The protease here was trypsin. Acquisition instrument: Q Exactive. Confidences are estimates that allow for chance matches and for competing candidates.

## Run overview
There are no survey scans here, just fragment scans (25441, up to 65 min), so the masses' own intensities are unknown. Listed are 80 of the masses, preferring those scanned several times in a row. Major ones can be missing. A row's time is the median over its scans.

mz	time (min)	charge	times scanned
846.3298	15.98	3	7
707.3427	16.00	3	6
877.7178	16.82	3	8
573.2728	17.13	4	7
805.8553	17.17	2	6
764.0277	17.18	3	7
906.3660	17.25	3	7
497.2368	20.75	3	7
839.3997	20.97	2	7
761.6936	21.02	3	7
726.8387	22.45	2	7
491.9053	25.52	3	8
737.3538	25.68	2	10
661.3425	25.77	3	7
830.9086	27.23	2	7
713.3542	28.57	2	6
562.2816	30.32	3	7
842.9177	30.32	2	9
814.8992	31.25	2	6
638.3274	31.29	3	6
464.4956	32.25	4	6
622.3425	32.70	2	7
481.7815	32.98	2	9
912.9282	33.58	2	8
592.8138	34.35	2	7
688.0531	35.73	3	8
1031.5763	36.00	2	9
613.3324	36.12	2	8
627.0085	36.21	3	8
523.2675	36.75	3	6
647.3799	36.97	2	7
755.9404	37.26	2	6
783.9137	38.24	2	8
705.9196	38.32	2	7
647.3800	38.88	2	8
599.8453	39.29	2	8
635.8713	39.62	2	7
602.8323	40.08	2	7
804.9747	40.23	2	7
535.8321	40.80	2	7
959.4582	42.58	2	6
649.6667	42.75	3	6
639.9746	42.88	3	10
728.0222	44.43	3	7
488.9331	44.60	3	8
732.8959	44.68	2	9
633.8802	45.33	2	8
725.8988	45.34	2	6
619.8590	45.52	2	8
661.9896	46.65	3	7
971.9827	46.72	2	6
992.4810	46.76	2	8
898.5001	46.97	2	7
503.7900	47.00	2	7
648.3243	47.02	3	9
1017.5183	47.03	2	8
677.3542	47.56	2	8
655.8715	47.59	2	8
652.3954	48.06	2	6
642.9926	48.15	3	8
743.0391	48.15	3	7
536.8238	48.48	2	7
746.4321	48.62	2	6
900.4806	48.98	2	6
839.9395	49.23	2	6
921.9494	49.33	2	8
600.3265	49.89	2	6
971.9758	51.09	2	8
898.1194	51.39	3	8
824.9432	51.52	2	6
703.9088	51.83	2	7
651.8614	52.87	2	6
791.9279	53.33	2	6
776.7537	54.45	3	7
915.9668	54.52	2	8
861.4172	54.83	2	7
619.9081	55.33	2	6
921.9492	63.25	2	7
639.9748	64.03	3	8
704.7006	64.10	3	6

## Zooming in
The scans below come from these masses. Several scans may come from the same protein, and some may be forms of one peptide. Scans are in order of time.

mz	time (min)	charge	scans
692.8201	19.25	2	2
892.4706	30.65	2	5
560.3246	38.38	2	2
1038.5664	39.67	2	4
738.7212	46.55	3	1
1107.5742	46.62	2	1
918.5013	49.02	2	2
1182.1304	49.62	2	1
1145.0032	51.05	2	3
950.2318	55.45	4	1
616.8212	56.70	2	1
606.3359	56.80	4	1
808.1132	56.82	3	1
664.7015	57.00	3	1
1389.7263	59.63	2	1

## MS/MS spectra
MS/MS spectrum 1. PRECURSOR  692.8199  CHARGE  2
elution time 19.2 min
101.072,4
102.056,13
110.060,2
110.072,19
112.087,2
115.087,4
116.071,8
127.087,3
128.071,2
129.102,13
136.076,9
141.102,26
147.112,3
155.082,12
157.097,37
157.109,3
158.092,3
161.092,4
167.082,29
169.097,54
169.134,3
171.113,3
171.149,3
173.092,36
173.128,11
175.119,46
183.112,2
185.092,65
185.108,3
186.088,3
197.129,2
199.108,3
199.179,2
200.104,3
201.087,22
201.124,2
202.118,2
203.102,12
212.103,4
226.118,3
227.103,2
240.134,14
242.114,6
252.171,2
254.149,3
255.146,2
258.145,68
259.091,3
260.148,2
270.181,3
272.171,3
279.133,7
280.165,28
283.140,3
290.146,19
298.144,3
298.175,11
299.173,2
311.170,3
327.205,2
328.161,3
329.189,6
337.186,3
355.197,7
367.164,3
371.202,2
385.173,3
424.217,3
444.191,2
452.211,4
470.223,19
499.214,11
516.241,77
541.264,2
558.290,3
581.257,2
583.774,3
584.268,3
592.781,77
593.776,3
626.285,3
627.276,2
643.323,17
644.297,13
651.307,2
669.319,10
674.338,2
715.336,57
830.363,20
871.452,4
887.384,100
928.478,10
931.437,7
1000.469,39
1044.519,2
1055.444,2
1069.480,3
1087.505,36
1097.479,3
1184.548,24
Possible identities:
#1 AEPSLGDAQPEDR | 99%
Explained peaks:
y1 175.119
y2 290.146
y4 516.241
y5 644.297
y6 715.336
y7 830.363
y8 887.384
y8++ 444.191
y9 1000.469
y10 1087.505
y11 1184.548
y11++ 592.781
b2 201.087
b4 385.173
y1-H2O 157.109
y1-NH3 158.092
y4-NH3 499.214
y5-H2O 626.285
y5-NH3 627.276
y10-H2O 1069.480
y11-H2O++ 583.774
y11-NH3++ 584.268
b4-H2O 367.164
a2 173.092
internal-PS-CO 157.097
internal-PS-H2O 167.082
internal-LG 171.113
internal-SL-CO 173.128
internal-SL-H2O 183.112
internal-PS 185.092
internal-EP-CO 199.108
internal-AQ 200.104
internal-SL 201.124
internal-QP 226.118
internal-EP 227.103
internal-SLG-H2O 240.134
internal-SLG 258.145
internal-PSL-H2O 280.165
internal-PSL 298.175
internal-PSLG 355.197
internal-PSLGD 470.223
internal-PSLGDA 541.264
imm. Q 101.072
imm. E 102.056
imm. R-NH3 112.087

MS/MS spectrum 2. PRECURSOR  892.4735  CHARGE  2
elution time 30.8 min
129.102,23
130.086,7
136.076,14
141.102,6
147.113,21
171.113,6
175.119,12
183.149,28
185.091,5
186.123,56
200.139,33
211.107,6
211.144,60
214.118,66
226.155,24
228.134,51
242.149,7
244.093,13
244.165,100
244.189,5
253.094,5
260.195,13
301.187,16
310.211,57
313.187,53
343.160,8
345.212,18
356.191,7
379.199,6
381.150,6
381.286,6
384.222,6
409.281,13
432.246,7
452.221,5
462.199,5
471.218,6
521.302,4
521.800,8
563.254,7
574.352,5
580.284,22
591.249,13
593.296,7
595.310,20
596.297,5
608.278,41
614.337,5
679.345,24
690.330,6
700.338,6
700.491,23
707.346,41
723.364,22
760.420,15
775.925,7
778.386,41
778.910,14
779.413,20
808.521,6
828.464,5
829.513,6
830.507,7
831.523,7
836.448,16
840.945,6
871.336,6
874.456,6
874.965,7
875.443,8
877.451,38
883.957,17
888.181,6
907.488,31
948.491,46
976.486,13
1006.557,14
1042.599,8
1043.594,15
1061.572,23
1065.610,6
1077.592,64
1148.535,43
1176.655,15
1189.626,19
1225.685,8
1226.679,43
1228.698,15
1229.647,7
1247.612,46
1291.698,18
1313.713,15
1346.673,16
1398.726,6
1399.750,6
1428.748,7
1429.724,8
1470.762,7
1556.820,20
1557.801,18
Possible identities: no peptide assigned

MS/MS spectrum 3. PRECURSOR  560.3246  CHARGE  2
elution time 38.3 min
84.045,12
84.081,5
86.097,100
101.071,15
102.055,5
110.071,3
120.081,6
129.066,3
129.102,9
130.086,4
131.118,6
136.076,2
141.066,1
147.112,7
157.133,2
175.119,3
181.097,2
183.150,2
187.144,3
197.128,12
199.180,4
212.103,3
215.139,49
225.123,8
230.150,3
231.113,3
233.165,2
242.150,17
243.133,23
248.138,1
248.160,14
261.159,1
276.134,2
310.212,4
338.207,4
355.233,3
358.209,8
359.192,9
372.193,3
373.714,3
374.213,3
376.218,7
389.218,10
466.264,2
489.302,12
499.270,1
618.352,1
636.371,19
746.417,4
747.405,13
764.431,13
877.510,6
Possible identities:
#1 ELIQFLQTK | 99%
Explained peaks:
y1 147.112
y2 248.160
y3 376.218
y4 489.302
y5 636.371
y6 764.431
y7 877.510
b2 243.133
y1-H2O 129.102
y1-NH3 130.086
y2-H2O 230.150
y3-H2O 358.209
y3-NH3 359.192
y6-H2O 746.417
y6-NH3 747.405
y6-H2O++ 373.714
b2-H2O 225.123
b3-H2O 338.207
b4-H2O 466.264
a1 102.055
a2 215.139
internal-FL-CO 233.165
internal-IQ 242.150
internal-QF-CO 248.138
internal-FL 261.159
internal-QF 276.134
internal-LIQ 355.233
internal-IQF 389.218
imm. E-H2O 84.045
imm. K-NH3 84.081
imm. L/I 86.097
imm. Q 101.071
imm. F 120.081

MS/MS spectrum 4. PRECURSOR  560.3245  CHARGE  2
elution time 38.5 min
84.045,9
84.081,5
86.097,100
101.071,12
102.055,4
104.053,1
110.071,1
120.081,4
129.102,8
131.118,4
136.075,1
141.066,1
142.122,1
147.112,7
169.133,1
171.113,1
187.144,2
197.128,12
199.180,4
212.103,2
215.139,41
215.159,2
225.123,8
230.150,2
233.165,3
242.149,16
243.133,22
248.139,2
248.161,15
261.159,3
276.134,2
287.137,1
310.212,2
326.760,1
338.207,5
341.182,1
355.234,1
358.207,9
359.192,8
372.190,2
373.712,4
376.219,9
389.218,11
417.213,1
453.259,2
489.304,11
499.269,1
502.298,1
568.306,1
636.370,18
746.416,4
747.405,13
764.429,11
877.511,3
The same precursor as scan 3 and at about the same time. The peaks in common include scan 3's b2, y1, y2, y3, y4, y5, y6 and y7.
Possible identities:
#1 ELIQFLQTK | 99%
Explained peaks:
y1 147.112
y2 248.161
y3 376.219
y4 489.304
y5 636.370
y6 764.429
y7 877.511
b2 243.133
y1-H2O 129.102
y2-H2O 230.150
y3-H2O 358.207
y3-NH3 359.192
y6-H2O 746.416
y6-NH3 747.405
y6-H2O++ 373.712
b2-H2O 225.123
b3-H2O 338.207
a1 102.055
a2 215.139
internal-FL-CO 233.165
internal-IQ 242.149
internal-QF-CO 248.139
internal-FL 261.159
internal-QF 276.134
internal-LIQ 355.234
internal-IQF 389.218
internal-LIQF 502.298
imm. E-H2O 84.045
imm. K-NH3 84.081
imm. L/I 86.097
imm. Q 101.071
imm. F 120.081

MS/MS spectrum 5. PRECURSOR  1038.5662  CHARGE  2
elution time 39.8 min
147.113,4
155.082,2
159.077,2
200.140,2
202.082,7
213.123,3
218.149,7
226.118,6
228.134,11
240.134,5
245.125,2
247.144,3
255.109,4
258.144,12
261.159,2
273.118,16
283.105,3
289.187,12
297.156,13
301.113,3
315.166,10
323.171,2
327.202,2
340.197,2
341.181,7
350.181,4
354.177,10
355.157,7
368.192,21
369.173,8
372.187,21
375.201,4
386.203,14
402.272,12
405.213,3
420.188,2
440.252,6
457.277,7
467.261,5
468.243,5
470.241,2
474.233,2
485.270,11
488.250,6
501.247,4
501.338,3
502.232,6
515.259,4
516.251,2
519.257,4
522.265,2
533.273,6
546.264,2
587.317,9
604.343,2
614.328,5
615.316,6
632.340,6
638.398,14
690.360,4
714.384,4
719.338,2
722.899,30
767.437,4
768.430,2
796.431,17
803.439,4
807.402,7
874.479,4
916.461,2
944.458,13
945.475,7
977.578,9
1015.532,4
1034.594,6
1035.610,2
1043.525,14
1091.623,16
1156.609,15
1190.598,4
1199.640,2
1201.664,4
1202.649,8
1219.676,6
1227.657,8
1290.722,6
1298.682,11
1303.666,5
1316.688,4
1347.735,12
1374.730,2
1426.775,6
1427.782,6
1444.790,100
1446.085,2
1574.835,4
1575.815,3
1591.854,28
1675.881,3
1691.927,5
Possible identities:
#1 LNSAVFPGAQGGPLEHVIAAK | 98%
Explained peaks:
y1 147.113
y2 218.149
y3 289.187
y4 402.272
y5 501.338
y6 638.398
y7 767.437
y9 977.578
y10 1034.594
y11 1091.623
y12 1219.676
y13 1290.722
y14 1347.735
y15 1444.790
y15++ 722.899
y16 1591.854
y16++ 796.431
b2 228.134
b3 315.166
b4 386.203
b5 485.270
b6 632.340
y12-H2O 1201.664
y12-NH3 1202.649
y15-H2O 1426.775
y15-NH3++ 714.384
y16-NH3 1574.835
b3-H2O 297.156
b4-H2O 368.192
b4-NH3 369.173
b5-H2O 467.261
b5-NH3 468.243
b6-H2O 614.328
b6-NH3 615.316
a2 200.140
a5 457.277
a6 604.343
internal-PG 155.082
internal-SA 159.077
internal-NS 202.082
internal-PGA 226.118
internal-SAV-H2O 240.134
internal-VF 247.144
internal-NSA-H2O 255.109
internal-SAV 258.144
internal-NSA 273.118
internal-PGAQ 354.177
internal-NSAV 372.187
internal-SAVF 405.213
y15-H2O M+1 1427.782

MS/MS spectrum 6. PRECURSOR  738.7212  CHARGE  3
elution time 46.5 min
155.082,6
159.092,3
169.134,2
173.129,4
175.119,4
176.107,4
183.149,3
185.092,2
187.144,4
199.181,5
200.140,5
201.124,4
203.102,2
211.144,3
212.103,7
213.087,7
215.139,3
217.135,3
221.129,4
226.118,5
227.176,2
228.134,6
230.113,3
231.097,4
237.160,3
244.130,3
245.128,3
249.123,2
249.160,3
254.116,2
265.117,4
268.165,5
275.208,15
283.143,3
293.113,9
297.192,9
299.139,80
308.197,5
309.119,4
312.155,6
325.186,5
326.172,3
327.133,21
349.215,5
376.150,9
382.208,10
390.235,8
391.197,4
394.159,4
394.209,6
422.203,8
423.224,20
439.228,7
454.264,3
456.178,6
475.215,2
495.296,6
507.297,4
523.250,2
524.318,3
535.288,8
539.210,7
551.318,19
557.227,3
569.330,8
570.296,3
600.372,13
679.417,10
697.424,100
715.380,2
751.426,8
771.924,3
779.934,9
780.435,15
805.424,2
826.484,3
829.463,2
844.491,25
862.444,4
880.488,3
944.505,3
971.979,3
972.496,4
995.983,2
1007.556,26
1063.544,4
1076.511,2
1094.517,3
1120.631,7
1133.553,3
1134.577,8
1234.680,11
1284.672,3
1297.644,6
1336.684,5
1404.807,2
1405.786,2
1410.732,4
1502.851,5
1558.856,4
Possible identities:
#1 YYETVGPGLNIYFPPIDKK | 99%
Explained peaks:
y2 275.208
y3 390.235
y5 600.372
y6 697.424
y6++ 349.215
y7 844.491
y8 1007.556
y9 1120.631
y10 1234.680
y13++ 751.426
y14 1558.856
y14++ 779.934
y15++ 829.463
y17++ 944.505
b2 327.133
b3 456.178
b4 557.227
b10 1094.517
y6-H2O 679.417
y7-H2O 826.484
b2-H2O 309.119
b4-H2O 539.210
b10-H2O 1076.511
a2 299.139
internal-GP 155.082
internal-TV-CO 173.129
internal-PI-CO 183.149
internal-LN-CO 200.140
internal-TV 201.124
internal-ET-CO 203.102
internal-PI 211.144
internal-GPG 212.103
internal-ET-H2O 213.087
internal-FP-CO 217.135
internal-LN 228.134
internal-ET 231.097
internal-DK 244.130
internal-FP 245.128
internal-YE-CO 265.117
internal-PGL 268.165
internal-YE 293.113
internal-PPI 308.197
internal-GPGL 325.186
internal-PID 326.172
internal-YET-H2O 376.150
internal-PGLN 382.208
internal-NIY 391.197
internal-YET 394.159
internal-PPID 423.224
internal-PIDK 454.264
internal-PGLNI 495.296
internal-PPIDK 551.318
y14++ M+1 780.435
Likely co-fragmented peptide: FTESLSAALYASDMQDVLKK [z=3] - b2 249.123, y9 1063.544, y10 1134.577, y11 1297.644, y12 1410.732

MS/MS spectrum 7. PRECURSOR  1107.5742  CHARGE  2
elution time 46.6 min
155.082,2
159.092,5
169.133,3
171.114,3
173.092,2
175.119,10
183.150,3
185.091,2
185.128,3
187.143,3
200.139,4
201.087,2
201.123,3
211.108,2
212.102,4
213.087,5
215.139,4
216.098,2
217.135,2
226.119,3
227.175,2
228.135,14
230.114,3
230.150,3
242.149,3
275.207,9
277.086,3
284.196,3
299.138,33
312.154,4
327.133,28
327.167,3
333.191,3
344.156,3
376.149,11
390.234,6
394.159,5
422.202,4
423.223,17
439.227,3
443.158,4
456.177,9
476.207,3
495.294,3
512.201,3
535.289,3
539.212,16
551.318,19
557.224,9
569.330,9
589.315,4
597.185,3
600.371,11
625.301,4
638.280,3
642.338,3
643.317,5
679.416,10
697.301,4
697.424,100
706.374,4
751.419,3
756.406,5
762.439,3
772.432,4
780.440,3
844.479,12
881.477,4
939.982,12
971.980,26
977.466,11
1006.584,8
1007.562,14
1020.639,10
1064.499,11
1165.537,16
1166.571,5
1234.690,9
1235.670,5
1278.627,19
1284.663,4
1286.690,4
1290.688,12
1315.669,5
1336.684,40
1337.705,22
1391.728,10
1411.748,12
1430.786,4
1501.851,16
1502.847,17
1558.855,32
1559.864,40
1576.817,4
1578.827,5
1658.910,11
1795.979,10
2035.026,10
The same neutral mass as scan 6, at another charge and at about the same time. Shared peaks include that scan's y2, y3, y5, y6, y8, y10, y13++ and y14.
Possible identities:
#1 YYETVGPGLNIYFPPIDKK | 99%
Explained peaks:
y2 275.207
y3 390.234
y5 600.371
y6 697.424
y8 1007.562
y10 1234.690
y13 1501.851
y13++ 751.419
y14 1558.855
b2 327.133
b3 456.177
b4 557.224
y6-H2O 679.416
b4-H2O 539.212
b5-H2O 638.280
a2 299.138
internal-GPG 212.102
internal-YET-H2O 376.149
internal-YET 394.159
internal-PPID 423.223
internal-PGLNI 495.294
internal-PPIDK 551.318
y13 M+1 1502.847
y14 M+1 1559.864

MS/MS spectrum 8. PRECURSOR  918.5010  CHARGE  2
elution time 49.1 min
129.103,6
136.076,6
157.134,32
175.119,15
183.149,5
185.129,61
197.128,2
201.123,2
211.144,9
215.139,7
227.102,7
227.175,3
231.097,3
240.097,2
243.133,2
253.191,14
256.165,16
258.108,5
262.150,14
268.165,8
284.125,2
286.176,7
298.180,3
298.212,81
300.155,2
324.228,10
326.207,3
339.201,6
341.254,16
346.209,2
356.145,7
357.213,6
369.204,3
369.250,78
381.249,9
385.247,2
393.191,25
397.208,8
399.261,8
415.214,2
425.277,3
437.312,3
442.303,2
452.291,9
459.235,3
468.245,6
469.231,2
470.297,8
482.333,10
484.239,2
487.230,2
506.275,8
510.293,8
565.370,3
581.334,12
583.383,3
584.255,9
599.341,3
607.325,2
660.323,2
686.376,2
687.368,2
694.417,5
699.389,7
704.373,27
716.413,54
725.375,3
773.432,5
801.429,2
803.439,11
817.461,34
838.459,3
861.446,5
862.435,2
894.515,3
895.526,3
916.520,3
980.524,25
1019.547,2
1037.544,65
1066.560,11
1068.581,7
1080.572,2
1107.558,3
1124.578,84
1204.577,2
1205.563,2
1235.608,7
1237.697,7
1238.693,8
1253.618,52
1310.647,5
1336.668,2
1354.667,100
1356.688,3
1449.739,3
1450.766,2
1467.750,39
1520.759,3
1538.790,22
Possible identities:
#1 AIIALTESGYTPLIMSR | 99%
Explained peaks:
y1 175.119
y2 262.150
y3 393.191
y4 506.275
y6 716.413
y7 817.461
y8 980.524
y9 1037.544
y10 1124.578
y11 1253.618
y12 1354.667
y13 1467.750
y14 1538.790
b2 185.129
b3 298.212
b4 369.250
b5 482.333
b6 583.383
b10 1019.547
y6-NH3 699.389
y10-NH3 1107.558
y11-H2O 1235.608
y12-H2O 1336.668
y13-H2O 1449.739
y13-H2O++ 725.375
b6-H2O 565.370
b7-H2O 694.417
b9-H2O 838.459
a2 157.134
a4 341.254
internal-PL-CO 183.149
internal-LT-H2O 197.128
internal-PL 211.144
internal-LT 215.139
internal-II 227.175
internal-TE 231.097
internal-ALT-H2O 268.165
internal-ALT 286.176
internal-PLI 324.228
internal-IALT 399.261
internal-TPLI 425.277
imm. Y 136.076

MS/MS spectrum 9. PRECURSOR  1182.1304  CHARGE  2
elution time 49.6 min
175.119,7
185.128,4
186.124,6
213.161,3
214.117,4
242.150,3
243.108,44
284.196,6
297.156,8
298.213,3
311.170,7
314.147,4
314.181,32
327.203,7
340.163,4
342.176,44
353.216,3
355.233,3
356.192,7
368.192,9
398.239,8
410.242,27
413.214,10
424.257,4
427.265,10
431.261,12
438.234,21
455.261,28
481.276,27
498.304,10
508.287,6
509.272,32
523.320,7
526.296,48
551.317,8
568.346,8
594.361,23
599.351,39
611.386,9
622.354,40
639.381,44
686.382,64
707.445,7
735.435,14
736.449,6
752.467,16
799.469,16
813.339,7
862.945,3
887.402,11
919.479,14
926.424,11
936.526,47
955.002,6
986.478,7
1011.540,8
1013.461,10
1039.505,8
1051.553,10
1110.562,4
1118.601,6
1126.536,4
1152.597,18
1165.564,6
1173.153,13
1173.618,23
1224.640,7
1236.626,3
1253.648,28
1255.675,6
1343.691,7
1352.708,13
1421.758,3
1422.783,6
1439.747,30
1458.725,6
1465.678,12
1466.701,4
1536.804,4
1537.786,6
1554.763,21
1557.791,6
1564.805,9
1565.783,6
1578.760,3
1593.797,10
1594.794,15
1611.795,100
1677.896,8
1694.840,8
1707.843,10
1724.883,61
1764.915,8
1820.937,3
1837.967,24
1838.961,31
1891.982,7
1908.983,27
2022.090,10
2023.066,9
Possible identities:
#1 GANVLALLGDSVTTDHISPAGNIK | 99%
Explained peaks:
y4 431.261
y6 599.351
y7 686.382
y8 799.469
y9 936.526
y10 1051.553
y11 1152.597
y12 1253.648
y13 1352.708
y14 1439.747
y15 1554.763
y16 1611.795
y17 1724.883
y17++ 862.945
y18 1837.967
y18++ 919.479
y19 1908.983
y19++ 955.002
y20 2022.090
b3 243.108
b4 342.176
b5 455.261
b6 526.296
b7 639.381
b8 752.467
b11 1011.540
b16 1564.805
b17 1677.896
b18 1764.915
y12-NH3 1236.626
y16-H2O 1593.797
y17-NH3 1707.843
y18-NH3 1820.937
y19-NH3 1891.982
b5-NH3 438.234
b6-H2O 508.287
b6-NH3 509.272
b7-NH3 622.354
b8-NH3 735.435
a4 314.181
a5 427.265
a6 498.304
a7 611.386
a16 1536.804
parent-NH3++ 1173.618
internal-LA 185.128
internal-NV-CO 186.124
internal-VL 213.161
internal-NV 214.117
internal-VLA 284.196
internal-LAL 298.213
internal-NVL 327.203
internal-PAGN 340.163
internal-ALLG 355.233
internal-AGNI 356.192
internal-ANVL 398.239
y16-H2O M+1 1594.794
y18 M+1 1838.961

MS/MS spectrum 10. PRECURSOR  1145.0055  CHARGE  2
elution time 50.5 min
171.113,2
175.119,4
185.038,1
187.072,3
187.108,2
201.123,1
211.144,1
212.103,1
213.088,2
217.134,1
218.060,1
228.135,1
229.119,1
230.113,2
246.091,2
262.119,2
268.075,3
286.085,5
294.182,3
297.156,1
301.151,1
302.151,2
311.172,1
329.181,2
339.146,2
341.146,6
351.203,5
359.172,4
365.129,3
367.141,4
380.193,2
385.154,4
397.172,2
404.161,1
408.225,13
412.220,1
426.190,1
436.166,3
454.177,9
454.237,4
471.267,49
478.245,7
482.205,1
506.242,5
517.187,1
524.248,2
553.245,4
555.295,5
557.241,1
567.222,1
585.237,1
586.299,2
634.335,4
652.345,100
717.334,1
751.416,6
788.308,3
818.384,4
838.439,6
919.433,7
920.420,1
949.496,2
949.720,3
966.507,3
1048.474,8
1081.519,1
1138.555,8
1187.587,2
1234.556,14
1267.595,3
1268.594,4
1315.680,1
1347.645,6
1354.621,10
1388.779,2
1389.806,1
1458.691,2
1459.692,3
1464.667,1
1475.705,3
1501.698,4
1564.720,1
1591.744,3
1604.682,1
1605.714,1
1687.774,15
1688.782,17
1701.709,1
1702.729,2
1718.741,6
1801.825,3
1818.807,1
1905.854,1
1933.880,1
Possible identities:
#1 GLGEMNPDQLWETTMDPAQR | 90%
Explained peaks:
y1 175.119
y4 471.267
y5 586.299
y6 717.334
y7 818.384
y8 919.433
y9 1048.474
y10 1234.556
y11 1347.645
y12 1475.705
y14 1687.774
y15 1801.825
b2 171.113
b3 228.135
y4-NH3 454.237
b6-NH3 585.237
internal-PAQ 297.156
internal-PDQ 341.146
y14 M+1 1688.782

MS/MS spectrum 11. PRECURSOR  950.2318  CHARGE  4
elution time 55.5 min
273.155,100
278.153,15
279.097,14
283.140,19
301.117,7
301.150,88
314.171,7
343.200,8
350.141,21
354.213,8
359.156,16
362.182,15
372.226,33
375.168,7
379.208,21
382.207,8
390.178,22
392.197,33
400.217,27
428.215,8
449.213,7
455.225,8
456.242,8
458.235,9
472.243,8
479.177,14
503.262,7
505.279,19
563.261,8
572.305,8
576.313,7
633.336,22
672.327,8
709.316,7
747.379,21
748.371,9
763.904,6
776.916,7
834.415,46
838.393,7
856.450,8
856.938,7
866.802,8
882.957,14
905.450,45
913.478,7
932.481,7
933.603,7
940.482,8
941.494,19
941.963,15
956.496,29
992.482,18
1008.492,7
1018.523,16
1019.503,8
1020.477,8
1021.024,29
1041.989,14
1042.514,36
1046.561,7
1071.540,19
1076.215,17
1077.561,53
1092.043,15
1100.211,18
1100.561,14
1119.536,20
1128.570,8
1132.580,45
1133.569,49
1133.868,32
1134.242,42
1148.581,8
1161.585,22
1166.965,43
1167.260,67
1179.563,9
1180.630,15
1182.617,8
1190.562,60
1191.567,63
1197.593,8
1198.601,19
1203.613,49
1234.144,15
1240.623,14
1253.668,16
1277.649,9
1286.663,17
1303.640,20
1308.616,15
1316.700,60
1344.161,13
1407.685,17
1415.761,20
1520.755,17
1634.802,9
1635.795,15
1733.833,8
Possible identities:
#1 GSGVVTAADIQLDHDVEIVNPDHVIANLASNGALNMK | 99%
Explained peaks:
y2 278.153
y3 392.197
y4 505.279
y5 576.313
y6 633.336
y7 747.379
y8 834.415
y9 905.450
y10 1018.523
y11 1132.580
y12 1203.613
y13 1316.700
y14 1415.761
y15++ 776.916
y17++ 882.957
y28++ 1520.755
y30+++ 1076.215
y32+++ 1133.569
b4 301.150
b5 400.217
b7 572.305
y3-NH3 375.168
y24-NH3++ 1277.649
b4-H2O 283.140
b5-H2O 382.207
b20-H2O++ 1008.492
a4 273.155
a5 372.226
internal-SGVV 343.200
internal-TAAD 359.156
internal-ADIQ 428.215
internal-PDHV 449.213
internal-EIVN 456.242

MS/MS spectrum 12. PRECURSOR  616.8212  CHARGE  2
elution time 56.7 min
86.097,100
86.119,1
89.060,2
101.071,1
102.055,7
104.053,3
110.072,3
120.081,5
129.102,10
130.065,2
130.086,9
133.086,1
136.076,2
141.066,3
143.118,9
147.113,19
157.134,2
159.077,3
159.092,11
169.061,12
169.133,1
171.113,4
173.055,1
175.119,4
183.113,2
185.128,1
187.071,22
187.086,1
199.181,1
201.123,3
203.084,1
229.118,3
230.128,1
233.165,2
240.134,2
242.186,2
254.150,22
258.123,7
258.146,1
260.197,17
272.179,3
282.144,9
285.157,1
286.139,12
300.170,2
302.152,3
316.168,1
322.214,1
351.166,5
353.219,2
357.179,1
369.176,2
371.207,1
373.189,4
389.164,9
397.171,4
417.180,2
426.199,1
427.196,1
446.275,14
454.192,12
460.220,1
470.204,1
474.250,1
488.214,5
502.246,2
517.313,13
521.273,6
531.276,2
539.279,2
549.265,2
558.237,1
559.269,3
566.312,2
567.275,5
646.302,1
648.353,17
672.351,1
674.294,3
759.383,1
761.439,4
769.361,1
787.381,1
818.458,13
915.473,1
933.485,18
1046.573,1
Possible identities:
#1 EGIDGLMAWLK | 99%
Explained peaks:
y1 147.113
y2 260.197
y3 446.275
y4 517.313
y5 648.353
y6 761.439
y7 818.458
y8 933.485
y9 1046.573
b2 187.071
y1-H2O 129.102
y1-NH3 130.086
y2-H2O 242.186
y5-NH3++ 316.168
y8-H2O 915.473
b2-H2O 169.061
b3-H2O 282.144
b4-H2O 397.171
b5-H2O 454.192
b6-H2O 567.275
b8-H2O 769.361
a1 102.055
a2 159.077
internal-GI-CO 143.118
internal-GI 171.113
internal-DG 173.055
internal-ID-CO 201.123
internal-MA 203.084
internal-ID 229.118
internal-AW-CO 230.128
internal-AW 258.123
internal-GID 286.139
internal-WL 300.170
internal-GLM 302.152
internal-AWL 371.207
internal-GLMA 373.189
internal-MAW 389.164
internal-DGLM 417.180
internal-LMAW 502.246
imm. L/I 86.097
imm. M 104.053
imm. W 159.092

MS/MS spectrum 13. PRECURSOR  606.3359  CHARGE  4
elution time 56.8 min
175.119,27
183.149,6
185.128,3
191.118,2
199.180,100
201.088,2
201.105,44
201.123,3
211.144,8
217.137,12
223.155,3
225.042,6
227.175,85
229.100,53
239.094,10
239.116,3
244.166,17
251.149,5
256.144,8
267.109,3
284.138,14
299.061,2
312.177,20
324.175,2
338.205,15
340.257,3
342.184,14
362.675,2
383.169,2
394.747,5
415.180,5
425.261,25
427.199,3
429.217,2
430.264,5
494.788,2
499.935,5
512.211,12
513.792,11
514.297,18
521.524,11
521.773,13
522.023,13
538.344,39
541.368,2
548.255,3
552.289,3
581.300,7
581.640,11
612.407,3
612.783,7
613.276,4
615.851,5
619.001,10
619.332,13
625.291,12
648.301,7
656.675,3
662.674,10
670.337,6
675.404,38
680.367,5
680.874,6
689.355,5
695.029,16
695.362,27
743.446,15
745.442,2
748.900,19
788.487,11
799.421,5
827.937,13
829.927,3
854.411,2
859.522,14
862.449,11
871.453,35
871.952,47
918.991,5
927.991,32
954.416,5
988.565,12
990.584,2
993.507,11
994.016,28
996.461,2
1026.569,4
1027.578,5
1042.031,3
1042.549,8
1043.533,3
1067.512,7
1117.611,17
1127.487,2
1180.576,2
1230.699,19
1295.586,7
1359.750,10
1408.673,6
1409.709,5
Possible identities:
#1 ILLPMISGTHELEEALHLIHR | 99%
Explained peaks:
y1 175.119
y2 312.177
y3 425.261
y4 538.344
y5 675.404
y5++ 338.205
y6 788.487
y6++ 394.747
y7 859.522
y7++ 430.264
y8 988.565
y8++ 494.788
y9 1117.611
y10 1230.699
y10++ 615.851
y11 1359.750
y11++ 680.367
y12++ 748.900
y13++ 799.421
y14++ 827.937
y14+++ 552.289
y15++ 871.453
y15+++ 581.300
y16++ 927.991
y16+++ 619.001
y17++ 993.507
y17+++ 662.674
y18++ 1042.031
y18+++ 695.029
y18++++ 521.524
b2 227.175
b3 340.257
y15-H2O++ 862.449
y16-H2O++ 918.991
a2 199.180
internal-LP-CO 183.149
internal-AL 185.128
internal-EA 201.088
internal-PM-CO 201.105
internal-IS 201.123
internal-LP 211.144
internal-LH-CO 223.155
internal-PM 229.100
internal-TH 239.116
internal-LH 251.149
internal-HE 267.109
internal-LPM 342.184
internal-SGTH 383.169
internal-PMIS 429.217
y18++++ M+1 521.773
y18++++ M+2 522.023
y15+++ M+1 581.640
y16+++ M+1 619.332
y11++ M+1 680.874
y18+++ M+1 695.362
y15++ M+1 871.952

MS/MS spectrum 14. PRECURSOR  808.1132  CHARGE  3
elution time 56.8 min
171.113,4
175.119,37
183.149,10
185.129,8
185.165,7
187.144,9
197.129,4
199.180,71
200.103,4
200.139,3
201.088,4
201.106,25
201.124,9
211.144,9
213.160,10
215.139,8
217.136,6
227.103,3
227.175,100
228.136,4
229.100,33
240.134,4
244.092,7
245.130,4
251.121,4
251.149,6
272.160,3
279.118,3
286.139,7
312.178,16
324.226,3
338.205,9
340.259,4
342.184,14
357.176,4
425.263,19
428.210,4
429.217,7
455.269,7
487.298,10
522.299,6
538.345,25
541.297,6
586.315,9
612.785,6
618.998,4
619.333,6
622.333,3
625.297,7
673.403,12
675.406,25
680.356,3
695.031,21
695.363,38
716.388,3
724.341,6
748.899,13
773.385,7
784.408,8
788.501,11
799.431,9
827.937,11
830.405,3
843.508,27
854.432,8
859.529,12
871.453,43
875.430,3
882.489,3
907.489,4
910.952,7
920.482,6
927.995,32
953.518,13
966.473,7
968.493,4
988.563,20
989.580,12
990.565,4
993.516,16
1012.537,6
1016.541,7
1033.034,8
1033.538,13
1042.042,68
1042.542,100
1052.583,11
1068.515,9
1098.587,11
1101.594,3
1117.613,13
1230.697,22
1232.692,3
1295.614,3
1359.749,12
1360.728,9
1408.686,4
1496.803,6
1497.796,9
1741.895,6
The same neutral mass as scan 13, in a different charge state and at about the same time. Recurring here: scan 13's y12++, y13++, y14++, y15++, y16++, y17++, y18++ and y18+++.
Possible identities:
#1 ILLPMISGTHELEEALHLIHR | 99%
Explained peaks:
y1 175.119
y2 312.178
y3 425.263
y4 538.345
y5 675.406
y5++ 338.205
y7 859.529
y8 988.563
y9 1117.613
y10 1230.697
y11 1359.749
y12 1496.803
y12++ 748.899
y13++ 799.431
y14++ 827.937
y15 1741.895
y15++ 871.453
y16++ 927.995
y17++ 993.516
y18++ 1042.042
y18+++ 695.031
y19++ 1098.587
b2 227.175
b3 340.259
y18-H2O++ 1033.034
y18-NH3++ 1033.538
a2 199.180
internal-LP-CO 183.149
internal-AL 185.129
internal-EA 201.088
internal-PM-CO 201.106
internal-IS 201.124
internal-LP 211.144
internal-MI-CO 217.136
internal-PM 229.100
internal-MI 245.130
internal-LH 251.149
internal-LLP 324.226
internal-LPM 342.184
internal-PMIS 429.217
internal-LLPM 455.269
y18+++ M+1 695.363
y18++ M+1 1042.542
y12 M+1 1497.796

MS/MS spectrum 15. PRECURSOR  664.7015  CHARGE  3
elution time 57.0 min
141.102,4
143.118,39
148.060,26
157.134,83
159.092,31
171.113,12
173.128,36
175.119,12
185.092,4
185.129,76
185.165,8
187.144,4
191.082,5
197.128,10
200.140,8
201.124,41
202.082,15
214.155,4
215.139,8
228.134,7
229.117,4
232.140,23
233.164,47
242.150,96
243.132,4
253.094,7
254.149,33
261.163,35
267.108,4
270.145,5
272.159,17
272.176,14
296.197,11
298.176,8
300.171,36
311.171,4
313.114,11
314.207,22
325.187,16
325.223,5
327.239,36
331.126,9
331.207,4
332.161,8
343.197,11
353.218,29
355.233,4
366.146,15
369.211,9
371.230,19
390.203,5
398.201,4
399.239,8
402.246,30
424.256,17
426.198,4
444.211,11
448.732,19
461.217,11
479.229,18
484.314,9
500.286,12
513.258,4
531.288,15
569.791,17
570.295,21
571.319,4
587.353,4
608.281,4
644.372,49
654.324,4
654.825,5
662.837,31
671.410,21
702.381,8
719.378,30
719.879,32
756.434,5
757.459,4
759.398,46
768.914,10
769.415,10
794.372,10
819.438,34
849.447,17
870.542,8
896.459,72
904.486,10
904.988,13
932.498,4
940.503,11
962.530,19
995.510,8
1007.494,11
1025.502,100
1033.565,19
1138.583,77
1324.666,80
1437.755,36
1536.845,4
Possible identities:
#1 LAGITVLWIEHDLEAVGR | 99%
Explained peaks:
y1 175.119
y2 232.140
y3 331.207
y4 402.246
y5 531.288
y6 644.372
y7 759.398
y8 896.459
y8++ 448.732
y9 1025.502
y9++ 513.258
y10 1138.583
y10++ 569.791
y11 1324.666
y11++ 662.837
y12 1437.755
y12++ 719.378
y13++ 768.914
y14++ 819.438
y16++ 904.486
b2 185.129
b3 242.150
b4 355.233
y9-H2O 1007.494
y11-NH3++ 654.324
a2 157.134
a3 214.155
a4 327.239
internal-GI-CO 143.118
internal-GI 171.113
internal-TV-CO 173.128
internal-IT-CO 187.144
internal-IT-H2O 197.128
internal-TV 201.124
internal-IT 215.139
internal-AVG 228.134
internal-DL 229.117
internal-IE 243.132
internal-HD 253.094
internal-GIT-H2O 254.149
internal-EH 267.108
internal-GIT 272.159
internal-LW-CO 272.176
internal-ITV-H2O 296.197
internal-LW 300.171
internal-ITV 314.207
internal-AGIT 343.197
internal-GITV 371.230
internal-VLW 399.239
internal-TVLW 500.286
imm. W 159.092
y10++ M+1 570.295
y11-NH3++ M+1 654.825
y12++ M+1 719.879
y13++ M+1 769.415
y16++ M+1 904.988

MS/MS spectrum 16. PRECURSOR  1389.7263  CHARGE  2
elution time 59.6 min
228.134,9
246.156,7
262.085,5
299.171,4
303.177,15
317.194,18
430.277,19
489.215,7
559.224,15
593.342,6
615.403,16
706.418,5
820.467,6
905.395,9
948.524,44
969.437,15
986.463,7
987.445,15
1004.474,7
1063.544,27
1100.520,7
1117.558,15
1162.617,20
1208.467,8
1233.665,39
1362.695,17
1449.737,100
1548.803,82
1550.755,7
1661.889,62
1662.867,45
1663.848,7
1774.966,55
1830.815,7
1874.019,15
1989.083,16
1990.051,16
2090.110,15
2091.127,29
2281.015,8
Possible identities:
#1 LNNM(+15.99)SLTDVLIVSEAVDQNLYLAAR | 99%
Explained peaks:
y2 246.156
y3 317.194
y4 430.277
y5 593.342
y6 706.418
y7 820.467
y8 948.524
y9 1063.544
y10 1162.617
y11 1233.665
y12 1362.695
y13 1449.737
y14 1548.803
y15 1661.889
y16 1774.966
y17 1874.019
y18 1989.083
y19 2090.110
b2 228.134
b4 489.215
b8 905.395
b9 1004.474
b10 1117.558
b5-NH3 559.224
b9-H2O 986.463
b9-NH3 987.445
b10-NH3 1100.520
internal-NM(+15.99) 262.085
y19 M+1 2091.127

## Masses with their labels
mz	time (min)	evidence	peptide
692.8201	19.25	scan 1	AEPSLGDAQPEDR
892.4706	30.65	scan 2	unassigned
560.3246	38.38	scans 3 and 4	ELIQFLQTK
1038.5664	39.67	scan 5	LNSAVFPGAQGGPLEHVIAAK
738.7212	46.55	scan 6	YYETVGPGLNIYFPPIDKK
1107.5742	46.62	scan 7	YYETVGPGLNIYFPPIDKK
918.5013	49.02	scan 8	AIIALTESGYTPLIMSR
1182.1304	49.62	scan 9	GANVLALLGDSVTTDHISPAGNIK
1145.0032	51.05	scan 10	GLGEMNPDQLWETTMDPAQR
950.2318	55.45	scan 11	GSGVVTAADIQLDHDVEIVNPDHVIANLASNGALNMK
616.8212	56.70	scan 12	EGIDGLMAWLK
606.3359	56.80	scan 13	ILLPMISGTHELEEALHLIHR
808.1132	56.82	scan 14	ILLPMISGTHELEEALHLIHR
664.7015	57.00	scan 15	LAGITVLWIEHDLEAVGR
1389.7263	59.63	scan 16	LNNM(+15.99)SLTDVLIVSEAVDQNLYLAAR